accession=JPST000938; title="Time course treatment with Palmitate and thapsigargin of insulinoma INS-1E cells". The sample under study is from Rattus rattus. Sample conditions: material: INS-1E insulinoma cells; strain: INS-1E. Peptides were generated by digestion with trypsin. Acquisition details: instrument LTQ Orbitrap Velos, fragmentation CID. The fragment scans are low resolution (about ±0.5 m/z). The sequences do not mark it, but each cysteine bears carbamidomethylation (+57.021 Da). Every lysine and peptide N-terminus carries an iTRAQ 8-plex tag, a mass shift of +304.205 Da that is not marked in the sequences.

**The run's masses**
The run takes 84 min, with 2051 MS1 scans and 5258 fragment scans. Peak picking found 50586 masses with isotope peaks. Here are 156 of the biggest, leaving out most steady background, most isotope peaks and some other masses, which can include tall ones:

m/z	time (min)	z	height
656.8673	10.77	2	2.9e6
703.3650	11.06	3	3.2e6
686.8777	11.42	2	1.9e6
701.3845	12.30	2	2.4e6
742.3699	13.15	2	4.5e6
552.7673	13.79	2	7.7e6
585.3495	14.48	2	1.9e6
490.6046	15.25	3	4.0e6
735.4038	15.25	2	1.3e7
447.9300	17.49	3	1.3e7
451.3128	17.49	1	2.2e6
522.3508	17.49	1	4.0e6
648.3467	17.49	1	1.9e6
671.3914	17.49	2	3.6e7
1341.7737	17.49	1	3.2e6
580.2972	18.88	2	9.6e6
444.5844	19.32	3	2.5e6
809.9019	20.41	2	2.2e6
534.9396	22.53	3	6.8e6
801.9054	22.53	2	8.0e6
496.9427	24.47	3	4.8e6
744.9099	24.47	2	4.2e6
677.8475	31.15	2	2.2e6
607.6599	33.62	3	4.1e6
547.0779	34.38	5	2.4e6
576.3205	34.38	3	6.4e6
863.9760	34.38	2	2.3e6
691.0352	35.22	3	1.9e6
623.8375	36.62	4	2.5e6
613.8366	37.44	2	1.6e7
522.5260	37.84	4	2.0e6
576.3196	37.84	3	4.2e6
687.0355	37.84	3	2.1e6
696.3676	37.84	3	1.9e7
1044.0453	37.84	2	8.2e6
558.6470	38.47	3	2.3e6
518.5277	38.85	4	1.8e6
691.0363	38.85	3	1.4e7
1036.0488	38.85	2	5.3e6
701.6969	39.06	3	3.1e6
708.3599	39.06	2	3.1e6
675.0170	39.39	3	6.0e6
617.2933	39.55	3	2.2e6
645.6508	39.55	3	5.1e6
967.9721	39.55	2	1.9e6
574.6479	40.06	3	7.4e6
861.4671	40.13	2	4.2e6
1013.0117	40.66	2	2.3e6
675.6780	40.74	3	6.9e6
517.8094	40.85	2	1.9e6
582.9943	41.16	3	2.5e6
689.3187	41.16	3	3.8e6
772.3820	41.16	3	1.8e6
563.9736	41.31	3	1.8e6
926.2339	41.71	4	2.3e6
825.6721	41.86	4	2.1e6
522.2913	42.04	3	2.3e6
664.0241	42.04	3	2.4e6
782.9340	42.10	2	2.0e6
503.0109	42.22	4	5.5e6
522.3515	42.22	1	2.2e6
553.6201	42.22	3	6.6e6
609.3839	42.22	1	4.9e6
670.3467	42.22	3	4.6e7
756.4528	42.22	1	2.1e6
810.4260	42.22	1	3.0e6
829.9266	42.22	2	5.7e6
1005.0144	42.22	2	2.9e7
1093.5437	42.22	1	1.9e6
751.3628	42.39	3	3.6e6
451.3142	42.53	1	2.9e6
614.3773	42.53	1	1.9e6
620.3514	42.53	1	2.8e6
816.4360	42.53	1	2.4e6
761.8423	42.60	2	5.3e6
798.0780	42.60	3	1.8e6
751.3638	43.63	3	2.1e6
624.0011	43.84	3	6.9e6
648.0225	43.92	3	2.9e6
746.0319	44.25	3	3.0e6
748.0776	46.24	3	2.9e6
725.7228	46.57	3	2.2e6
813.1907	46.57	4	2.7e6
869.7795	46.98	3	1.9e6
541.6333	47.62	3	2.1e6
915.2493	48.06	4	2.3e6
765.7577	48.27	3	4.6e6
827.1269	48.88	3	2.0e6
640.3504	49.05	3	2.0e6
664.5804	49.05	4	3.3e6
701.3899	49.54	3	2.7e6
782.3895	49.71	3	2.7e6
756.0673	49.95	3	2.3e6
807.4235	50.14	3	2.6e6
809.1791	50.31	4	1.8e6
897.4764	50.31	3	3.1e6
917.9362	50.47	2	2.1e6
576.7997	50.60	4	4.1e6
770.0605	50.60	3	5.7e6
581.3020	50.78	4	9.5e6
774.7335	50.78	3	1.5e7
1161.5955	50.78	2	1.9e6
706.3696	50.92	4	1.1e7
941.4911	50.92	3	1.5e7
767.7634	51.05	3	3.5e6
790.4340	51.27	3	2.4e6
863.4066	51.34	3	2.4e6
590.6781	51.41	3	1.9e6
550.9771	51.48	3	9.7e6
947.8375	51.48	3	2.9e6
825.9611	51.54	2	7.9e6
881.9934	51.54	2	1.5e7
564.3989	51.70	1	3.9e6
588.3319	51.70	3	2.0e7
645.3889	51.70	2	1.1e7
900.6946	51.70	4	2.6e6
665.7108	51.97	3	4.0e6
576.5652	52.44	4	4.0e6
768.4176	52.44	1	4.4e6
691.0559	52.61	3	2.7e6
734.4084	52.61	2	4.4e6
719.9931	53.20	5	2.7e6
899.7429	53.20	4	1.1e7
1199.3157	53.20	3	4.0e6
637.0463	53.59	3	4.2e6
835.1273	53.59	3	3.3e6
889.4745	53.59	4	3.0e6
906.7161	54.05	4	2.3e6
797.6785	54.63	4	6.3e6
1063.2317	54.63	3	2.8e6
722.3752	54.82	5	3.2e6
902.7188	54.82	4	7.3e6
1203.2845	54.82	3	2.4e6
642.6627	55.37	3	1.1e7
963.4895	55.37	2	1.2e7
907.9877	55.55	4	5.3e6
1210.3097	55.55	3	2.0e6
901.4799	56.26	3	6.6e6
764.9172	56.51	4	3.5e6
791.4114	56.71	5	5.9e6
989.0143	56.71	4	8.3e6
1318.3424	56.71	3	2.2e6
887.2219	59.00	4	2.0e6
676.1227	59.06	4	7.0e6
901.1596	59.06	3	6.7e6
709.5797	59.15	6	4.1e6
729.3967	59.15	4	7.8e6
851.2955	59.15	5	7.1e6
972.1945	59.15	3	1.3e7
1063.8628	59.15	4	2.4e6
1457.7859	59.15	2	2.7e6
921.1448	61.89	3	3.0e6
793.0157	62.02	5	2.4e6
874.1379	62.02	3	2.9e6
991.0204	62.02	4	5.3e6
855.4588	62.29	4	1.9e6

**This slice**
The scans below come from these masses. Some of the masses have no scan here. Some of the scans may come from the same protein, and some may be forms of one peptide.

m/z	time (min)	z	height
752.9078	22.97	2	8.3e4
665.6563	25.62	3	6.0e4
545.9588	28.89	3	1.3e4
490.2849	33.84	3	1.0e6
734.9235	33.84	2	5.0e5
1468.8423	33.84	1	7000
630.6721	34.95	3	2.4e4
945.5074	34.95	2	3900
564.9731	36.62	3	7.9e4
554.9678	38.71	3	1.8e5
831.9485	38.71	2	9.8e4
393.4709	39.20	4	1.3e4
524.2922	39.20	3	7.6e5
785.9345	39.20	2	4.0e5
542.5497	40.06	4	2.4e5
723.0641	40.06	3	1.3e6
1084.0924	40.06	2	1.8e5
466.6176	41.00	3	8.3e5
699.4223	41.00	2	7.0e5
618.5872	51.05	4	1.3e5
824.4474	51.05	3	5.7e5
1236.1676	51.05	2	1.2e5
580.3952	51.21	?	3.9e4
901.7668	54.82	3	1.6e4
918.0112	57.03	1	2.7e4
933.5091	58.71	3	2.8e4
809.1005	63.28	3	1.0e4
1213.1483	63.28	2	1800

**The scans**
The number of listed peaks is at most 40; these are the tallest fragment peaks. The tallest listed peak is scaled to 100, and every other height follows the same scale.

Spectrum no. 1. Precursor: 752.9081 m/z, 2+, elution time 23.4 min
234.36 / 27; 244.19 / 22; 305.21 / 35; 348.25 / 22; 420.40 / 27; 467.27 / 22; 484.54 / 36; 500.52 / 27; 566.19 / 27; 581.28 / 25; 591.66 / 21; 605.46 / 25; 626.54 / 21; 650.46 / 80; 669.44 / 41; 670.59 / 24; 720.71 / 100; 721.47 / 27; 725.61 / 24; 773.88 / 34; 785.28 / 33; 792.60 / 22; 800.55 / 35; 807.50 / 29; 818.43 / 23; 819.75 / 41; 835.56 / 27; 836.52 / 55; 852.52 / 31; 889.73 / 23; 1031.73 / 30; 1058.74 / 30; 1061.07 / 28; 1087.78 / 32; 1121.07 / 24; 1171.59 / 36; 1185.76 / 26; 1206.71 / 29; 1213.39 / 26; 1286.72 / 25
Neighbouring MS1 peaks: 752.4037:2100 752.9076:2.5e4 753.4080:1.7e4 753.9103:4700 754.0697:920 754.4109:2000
Candidate peptides: no confident match

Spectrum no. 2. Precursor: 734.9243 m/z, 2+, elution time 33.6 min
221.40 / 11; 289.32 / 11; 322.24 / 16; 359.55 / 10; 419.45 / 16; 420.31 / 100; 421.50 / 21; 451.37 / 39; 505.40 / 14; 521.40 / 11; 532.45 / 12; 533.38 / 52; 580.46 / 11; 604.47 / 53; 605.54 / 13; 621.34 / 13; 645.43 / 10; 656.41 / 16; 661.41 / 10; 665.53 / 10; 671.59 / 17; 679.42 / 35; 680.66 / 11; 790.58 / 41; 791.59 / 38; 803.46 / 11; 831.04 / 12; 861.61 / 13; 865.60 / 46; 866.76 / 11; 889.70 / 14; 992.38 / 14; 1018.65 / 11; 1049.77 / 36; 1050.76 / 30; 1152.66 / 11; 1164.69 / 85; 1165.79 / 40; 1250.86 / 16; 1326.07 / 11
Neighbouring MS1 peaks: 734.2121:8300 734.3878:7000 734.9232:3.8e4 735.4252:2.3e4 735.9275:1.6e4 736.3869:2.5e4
Candidate peptides:
- DLAGEVEK | almost certain
Source protein: AP-1 complex subunit gamma (Ap1g1, A0A8I5Y697, Rattus norvegicus)
Peak assignments:
- 420.31: b1
- 604.47: b3
- 533.38: b2
- 865.60: y5
- 790.58: b5
- 451.37: y1
- 1049.77: y7
- 679.42: y3
- 1050.76: y7 isotope
- 421.50: b1 isotope
- 505.40: a2
- 889.70: b6
- 861.61: a6
- 605.54: b3 isotope
- 866.76: y5 isotope
- 1018.65: b7
- 580.46: y2
- 661.41: b4

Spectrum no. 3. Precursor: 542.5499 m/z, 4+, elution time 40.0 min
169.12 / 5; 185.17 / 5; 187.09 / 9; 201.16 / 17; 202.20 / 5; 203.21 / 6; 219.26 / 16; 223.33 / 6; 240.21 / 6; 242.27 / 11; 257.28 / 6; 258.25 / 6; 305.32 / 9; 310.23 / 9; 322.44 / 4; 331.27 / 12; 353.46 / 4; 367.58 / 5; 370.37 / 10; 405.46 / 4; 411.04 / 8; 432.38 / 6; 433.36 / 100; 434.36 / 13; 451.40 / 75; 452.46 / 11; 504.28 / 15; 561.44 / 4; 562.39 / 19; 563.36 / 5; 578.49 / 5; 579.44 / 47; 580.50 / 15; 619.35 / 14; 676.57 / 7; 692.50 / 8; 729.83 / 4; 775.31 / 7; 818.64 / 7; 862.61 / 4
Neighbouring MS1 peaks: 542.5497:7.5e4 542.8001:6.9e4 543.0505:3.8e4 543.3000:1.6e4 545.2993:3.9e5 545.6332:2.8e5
Candidate peptides:
- QVSGGEDEIQQLQK | almost certain
Source protein: Nipped-B protein (Nipbl, A0A0G2K0J4, Rattus norvegicus)
Peak assignments:
- 433.36: b1
- 451.40: y1
- 579.44: y2
- 562.39: y2-NH3
- 580.50: y2 isotope
- 619.35: b3
- 452.46: y1 isotope
- 310.23: b3^2
- 411.04: y4^2
- 692.50: y3
- 818.64: y12^2
- 676.57: b4
- 563.36: y2-NH3 isotope
- 862.61: b6
- 561.44: y2-H2O

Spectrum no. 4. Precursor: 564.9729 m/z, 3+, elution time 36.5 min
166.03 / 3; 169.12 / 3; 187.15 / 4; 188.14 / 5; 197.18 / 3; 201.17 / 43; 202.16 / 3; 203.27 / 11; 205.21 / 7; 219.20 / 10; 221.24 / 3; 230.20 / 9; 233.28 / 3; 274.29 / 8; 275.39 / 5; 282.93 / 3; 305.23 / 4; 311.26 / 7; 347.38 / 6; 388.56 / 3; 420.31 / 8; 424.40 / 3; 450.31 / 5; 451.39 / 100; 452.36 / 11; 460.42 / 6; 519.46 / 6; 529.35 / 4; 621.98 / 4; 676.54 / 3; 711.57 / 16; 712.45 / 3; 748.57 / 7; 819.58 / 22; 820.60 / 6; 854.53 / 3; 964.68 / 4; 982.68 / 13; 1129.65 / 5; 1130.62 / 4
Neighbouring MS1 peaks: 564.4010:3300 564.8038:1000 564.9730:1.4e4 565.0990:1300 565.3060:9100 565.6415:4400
Candidate peptides:
- DVDNAYM(ox)IK | almost certain
Source protein: Keratin, type II cytoskeletal 2 epidermal (KRT2, P35908, Homo sapiens) (or a close relative), a common contaminant
Peak assignments:
- 451.39: y1
- 819.58: b5
- 711.57: y3
- 982.68: b6
- 452.36: y1 isotope
- 420.31: b1
- 748.57: b4
- 820.60: b5 isotope
- 519.46: b2
- 1129.65: b7
- 964.68: b6-H2O
- 1130.62: b7 isotope
- 621.98: b8^2
- 282.93: y2^2
- 712.45: y3 isotope

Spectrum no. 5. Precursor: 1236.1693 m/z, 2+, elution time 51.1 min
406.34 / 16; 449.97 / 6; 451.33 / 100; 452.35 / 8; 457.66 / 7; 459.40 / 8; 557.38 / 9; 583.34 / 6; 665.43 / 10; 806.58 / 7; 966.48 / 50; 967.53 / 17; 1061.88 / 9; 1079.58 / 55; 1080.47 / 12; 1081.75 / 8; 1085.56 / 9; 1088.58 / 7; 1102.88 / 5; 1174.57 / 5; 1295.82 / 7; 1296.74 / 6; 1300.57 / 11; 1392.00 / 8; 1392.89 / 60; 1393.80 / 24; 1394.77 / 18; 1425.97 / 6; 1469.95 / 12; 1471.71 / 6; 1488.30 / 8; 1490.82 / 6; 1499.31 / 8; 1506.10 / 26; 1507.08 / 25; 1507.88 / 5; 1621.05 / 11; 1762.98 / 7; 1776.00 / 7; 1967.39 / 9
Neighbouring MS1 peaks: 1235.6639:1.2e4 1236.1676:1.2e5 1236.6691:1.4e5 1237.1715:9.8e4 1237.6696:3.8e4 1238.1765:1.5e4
Candidate peptides:
- TVCGEDLPPLTYEQLK | almost certain
Source protein: Lanosterol 14-alpha demethylase (Cyp51a1, Q64654, Rattus norvegicus)
Peak assignments:
- 451.33: y1
- 1392.89: y9
- 1079.58: b7
- 966.48: b6
- 1506.10: y10
- 1507.08: y10 isotope
- 1393.80: y9 isotope
- 967.53: b6 isotope
- 406.34: b1
- 1469.95: b11-H2O
- 1080.47: b7 isotope
- 1621.05: y11
- 665.43: b3
- 1085.56: y6
- 452.35: y1 isotope
- 1295.82: y8
- 1762.98: b13-NH3
- 1296.74: y8 isotope

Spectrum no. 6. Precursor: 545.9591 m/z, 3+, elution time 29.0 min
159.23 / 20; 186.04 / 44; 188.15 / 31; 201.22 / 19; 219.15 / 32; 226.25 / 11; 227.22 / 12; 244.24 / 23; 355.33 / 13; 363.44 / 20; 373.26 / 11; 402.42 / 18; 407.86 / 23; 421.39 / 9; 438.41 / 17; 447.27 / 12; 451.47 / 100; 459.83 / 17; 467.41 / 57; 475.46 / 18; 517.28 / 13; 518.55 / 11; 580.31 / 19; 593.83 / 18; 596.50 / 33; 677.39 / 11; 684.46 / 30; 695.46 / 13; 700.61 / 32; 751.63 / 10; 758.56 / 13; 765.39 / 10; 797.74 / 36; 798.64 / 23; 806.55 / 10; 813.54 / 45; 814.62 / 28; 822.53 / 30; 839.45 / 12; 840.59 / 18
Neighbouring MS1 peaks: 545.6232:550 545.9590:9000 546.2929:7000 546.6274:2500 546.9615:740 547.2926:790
Candidate peptides: unassigned

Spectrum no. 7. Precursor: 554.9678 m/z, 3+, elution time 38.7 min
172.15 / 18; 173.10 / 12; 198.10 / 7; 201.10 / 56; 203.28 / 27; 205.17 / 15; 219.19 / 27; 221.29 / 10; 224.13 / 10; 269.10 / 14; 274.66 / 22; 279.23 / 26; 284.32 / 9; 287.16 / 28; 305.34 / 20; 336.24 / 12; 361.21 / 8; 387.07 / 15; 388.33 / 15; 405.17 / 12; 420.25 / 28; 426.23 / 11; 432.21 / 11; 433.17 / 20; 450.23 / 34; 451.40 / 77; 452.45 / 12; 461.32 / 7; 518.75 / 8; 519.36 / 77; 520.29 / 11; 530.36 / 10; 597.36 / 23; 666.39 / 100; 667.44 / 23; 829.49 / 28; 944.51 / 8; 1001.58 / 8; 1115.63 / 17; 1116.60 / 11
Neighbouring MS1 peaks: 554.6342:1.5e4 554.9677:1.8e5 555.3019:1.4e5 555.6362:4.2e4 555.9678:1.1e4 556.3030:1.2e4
Candidate peptides:
- DVFYDGNPK | almost certain
Source protein: Selenoprotein O (Selenoo, B2GVA1, Rattus norvegicus)
Peak assignments:
- 666.39: b3
- 451.40: y1
- 519.36: b2
- 420.25: b1
- 829.49: b4
- 667.44: b3 isotope
- 274.66: y2^2
- 1115.63: b7
- 452.45: y1 isotope
- 520.29: b2 isotope
- 1116.60: b7 isotope
- 530.36: y2-H2O
- 944.51: b5
- 1001.58: b6

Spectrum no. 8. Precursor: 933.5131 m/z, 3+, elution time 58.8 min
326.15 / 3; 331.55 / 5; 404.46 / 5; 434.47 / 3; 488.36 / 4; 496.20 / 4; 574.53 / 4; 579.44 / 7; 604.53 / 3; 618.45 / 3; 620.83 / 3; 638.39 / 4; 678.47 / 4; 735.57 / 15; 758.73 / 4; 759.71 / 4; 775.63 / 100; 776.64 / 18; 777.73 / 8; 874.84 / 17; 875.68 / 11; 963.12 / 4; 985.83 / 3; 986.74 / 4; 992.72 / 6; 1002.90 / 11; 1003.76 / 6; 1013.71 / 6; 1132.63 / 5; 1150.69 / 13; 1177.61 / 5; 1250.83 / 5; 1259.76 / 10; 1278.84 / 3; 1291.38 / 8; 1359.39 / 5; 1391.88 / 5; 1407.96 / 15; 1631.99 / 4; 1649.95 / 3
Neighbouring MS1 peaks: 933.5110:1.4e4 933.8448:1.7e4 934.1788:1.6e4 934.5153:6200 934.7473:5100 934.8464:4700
Candidate peptides:
- VM(ox)ALGNEDGSIEIFQVPNLK | almost certain
Source protein: Gem-associated protein 5 (Gemin5, D3ZGD0, Rattus norvegicus)
Peak assignments:
- 775.63: y4
- 776.64: y4 isotope
- 874.84: y5
- 735.57: b4
- 1407.96: b11
- 1150.69: b8
- 1002.90: y6
- 875.68: y5 isotope
- 404.46: b1
- 1391.88: y9
- 758.73: y4-NH3
- 678.47: y3
- 963.12: b15^2
- 1649.95: b13
- 985.83: y6-NH3
- 434.47: y1-NH3

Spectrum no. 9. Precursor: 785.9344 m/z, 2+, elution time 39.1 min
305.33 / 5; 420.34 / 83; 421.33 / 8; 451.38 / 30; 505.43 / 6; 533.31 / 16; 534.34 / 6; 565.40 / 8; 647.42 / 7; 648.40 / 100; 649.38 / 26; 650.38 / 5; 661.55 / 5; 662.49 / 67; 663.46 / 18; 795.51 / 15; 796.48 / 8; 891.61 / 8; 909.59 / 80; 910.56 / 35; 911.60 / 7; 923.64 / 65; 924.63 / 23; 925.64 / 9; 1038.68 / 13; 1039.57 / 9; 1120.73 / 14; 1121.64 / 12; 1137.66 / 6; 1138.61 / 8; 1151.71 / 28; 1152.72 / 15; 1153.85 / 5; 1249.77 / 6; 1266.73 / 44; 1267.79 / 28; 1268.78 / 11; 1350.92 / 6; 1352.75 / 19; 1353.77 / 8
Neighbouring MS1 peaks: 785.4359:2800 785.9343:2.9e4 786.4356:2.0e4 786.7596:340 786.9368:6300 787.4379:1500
Candidate peptides:
- DLDFNPNK | almost certain
Source protein: EARP and GARP complex-interacting protein 1 (Eipr1, Q5PPK9, Rattus norvegicus)
Peak assignments:
- 648.40: b3
- 420.34: b1
- 909.59: b5
- 662.49: y3
- 923.64: y5
- 910.56: b5 isotope
- 451.38: y1
- 1151.71: y7
- 649.38: b3 isotope
- 924.63: y5 isotope
- 663.46: y3 isotope
- 533.31: b2
- 1152.72: y7 isotope
- 795.51: b4
- 1120.73: b7
- 1038.68: y6
- 1121.64: b7 isotope
- 1039.57: y6 isotope
- 565.40: y2
- 421.33: b1 isotope
- 891.61: b5-H2O
- 796.48: b4 isotope
- 534.34: b2 isotope
- 505.43: a2

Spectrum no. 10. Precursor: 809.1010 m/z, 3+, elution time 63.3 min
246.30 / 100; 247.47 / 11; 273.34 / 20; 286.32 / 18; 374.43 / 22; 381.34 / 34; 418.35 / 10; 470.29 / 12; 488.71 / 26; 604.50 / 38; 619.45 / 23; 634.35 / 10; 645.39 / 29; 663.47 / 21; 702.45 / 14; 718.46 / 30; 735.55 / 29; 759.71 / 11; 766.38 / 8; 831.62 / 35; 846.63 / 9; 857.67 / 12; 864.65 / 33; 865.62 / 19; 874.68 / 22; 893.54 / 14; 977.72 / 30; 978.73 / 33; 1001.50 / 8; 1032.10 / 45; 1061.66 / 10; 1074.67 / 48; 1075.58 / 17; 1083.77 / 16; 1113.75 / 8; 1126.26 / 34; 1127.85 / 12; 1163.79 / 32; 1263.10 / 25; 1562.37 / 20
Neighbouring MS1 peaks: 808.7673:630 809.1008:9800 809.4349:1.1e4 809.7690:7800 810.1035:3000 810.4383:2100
Candidate peptides:
- INSVSSGLAEADLETFLQAR | almost certain
Source protein: Citramalyl-CoA lyase, mitochondrial (Clybl, Q5I0K3, Rattus norvegicus)
Peak assignments:
- 246.30: y2
- 1126.26: b19^2
- 864.65: y7
- 1163.79: y10
- 977.72: y8
- 718.46: b4 or y6-NH3
- 735.55: y6
- 619.45: b3
- 874.68: b6-H2O
- 374.43: y3
- 865.62: y7 isotope
- 418.35: b1

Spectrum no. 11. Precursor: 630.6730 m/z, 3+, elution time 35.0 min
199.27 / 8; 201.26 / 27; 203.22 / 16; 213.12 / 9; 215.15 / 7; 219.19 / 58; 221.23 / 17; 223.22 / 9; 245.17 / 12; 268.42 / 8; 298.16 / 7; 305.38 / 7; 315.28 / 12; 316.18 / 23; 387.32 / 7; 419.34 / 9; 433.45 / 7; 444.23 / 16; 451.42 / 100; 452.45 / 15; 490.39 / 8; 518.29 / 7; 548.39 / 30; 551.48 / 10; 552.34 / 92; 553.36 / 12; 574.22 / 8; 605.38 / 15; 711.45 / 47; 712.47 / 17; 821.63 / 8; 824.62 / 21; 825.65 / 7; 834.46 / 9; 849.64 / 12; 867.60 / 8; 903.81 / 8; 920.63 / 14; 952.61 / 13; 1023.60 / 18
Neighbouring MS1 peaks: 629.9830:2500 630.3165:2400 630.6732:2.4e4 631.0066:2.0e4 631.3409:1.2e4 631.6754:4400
Candidate peptides:
- NEYLQADEATK | almost certain
Source protein: E3 ubiquitin-protein ligase RNF14 (Rnf14, A6J3G1, Rattus norvegicus)
Peak assignments:
- 451.42: y1
- 552.34: y2
- 711.45: b3
- 548.39: b2
- 824.62: b4
- 1023.60: b6
- 712.47: b3 isotope
- 605.38: y3-H2O
- 452.45: y1 isotope
- 920.63: y6-H2O
- 952.61: b5
- 553.36: y2 isotope
- 419.34: b1
- 867.60: y5
- 825.65: b4 isotope
- 433.45: y1-H2O

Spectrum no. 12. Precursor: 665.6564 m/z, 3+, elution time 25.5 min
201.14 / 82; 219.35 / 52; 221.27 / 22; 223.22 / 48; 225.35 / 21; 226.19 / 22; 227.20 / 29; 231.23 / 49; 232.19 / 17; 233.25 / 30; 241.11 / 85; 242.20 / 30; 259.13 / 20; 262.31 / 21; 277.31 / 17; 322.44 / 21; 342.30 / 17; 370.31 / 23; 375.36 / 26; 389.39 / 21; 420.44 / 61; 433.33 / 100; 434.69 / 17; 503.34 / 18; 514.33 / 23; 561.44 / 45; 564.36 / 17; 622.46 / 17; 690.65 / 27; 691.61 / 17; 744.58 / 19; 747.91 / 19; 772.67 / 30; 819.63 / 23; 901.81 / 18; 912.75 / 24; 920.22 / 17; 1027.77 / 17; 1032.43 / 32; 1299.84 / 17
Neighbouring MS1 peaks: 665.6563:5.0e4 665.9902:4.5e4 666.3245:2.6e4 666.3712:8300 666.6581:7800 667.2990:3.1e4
Candidate peptides: unidentified

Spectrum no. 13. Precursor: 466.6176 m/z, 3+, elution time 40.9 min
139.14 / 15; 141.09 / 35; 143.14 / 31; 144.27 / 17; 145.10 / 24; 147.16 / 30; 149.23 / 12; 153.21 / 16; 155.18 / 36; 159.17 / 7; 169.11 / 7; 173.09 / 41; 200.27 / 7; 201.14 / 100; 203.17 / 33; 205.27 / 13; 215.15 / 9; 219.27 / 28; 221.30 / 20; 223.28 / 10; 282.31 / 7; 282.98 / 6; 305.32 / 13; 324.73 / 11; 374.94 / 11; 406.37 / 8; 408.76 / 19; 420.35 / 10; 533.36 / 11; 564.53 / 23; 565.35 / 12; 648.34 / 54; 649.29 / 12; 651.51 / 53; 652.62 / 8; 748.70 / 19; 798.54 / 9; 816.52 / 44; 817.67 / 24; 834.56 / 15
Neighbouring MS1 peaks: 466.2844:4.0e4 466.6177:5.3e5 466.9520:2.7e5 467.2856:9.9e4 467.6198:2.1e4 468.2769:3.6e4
Candidate peptides:
- DLDVSIK | highly likely
Source protein: AP-1 complex subunit gamma (Ap1g1, A0A8I5Y697, Rattus norvegicus)
Peak assignments:
- 648.34: b3
- 651.51: y3
- 564.53: y2
- 408.76: b5-H2O^2
- 834.56: b5
- 649.29: b3 isotope
- 565.35: y2 isotope
- 533.36: b2
- 420.35: b1
- 652.62: y3 isotope
- 282.98: y2^2

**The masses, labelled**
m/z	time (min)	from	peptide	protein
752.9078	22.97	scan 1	unassigned	-
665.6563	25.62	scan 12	unassigned	-
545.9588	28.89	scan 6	unassigned	-
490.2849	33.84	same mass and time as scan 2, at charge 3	DLAGEVEK	Ap1g1
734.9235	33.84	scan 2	DLAGEVEK	Ap1g1
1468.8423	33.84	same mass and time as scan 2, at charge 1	DLAGEVEK	Ap1g1
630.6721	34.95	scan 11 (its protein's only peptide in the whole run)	NEYLQADEATK	Rnf14 (rests on one peptide)
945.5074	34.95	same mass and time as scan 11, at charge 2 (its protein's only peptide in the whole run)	NEYLQADEATK	Rnf14 (rests on one peptide)
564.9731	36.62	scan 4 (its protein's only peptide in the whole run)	DVDNAYM(ox)IK	KRT2 of Homo sapiens (or a close relative), a contaminant (rests on one peptide)
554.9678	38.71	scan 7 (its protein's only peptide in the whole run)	DVFYDGNPK	Selenoo (rests on one peptide)
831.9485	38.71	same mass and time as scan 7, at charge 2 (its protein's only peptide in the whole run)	DVFYDGNPK	Selenoo (rests on one peptide)
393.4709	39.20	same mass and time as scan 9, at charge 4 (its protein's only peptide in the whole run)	DLDFNPNK	Eipr1 (rests on one peptide)
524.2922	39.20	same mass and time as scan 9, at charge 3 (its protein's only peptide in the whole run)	DLDFNPNK	Eipr1 (rests on one peptide)
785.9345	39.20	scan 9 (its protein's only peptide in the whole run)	DLDFNPNK	Eipr1 (rests on one peptide)
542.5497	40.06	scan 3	QVSGGEDEIQQLQK	Nipbl
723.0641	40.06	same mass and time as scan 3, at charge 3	QVSGGEDEIQQLQK	Nipbl
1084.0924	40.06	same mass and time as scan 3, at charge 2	QVSGGEDEIQQLQK	Nipbl
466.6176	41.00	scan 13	DLDVSIK	Ap1g1
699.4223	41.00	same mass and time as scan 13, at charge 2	DLDVSIK	Ap1g1
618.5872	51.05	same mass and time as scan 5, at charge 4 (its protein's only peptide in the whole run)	TVCGEDLPPLTYEQLK	Cyp51a1 (rests on one peptide)
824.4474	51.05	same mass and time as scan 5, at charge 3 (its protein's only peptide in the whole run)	TVCGEDLPPLTYEQLK	Cyp51a1 (rests on one peptide)
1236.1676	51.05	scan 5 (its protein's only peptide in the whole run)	TVCGEDLPPLTYEQLK	Cyp51a1 (rests on one peptide)
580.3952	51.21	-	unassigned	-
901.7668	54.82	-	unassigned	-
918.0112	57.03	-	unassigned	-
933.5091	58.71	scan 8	VM(ox)ALGNEDGSIEIFQVPNLK	Gemin5
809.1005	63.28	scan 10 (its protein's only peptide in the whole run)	INSVSSGLAEADLETFLQAR	Clybl (rests on one peptide)
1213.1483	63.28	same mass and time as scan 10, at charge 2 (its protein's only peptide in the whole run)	INSVSSGLAEADLETFLQAR	Clybl (rests on one peptide)

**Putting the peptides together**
- Scans 2 and 13: 2 peptides of AP-1 complex subunit gamma (Ap1g1, A0A8I5Y697, Rattus norvegicus). These scans cover residues 165-172 and 384-390 of its 850 residues.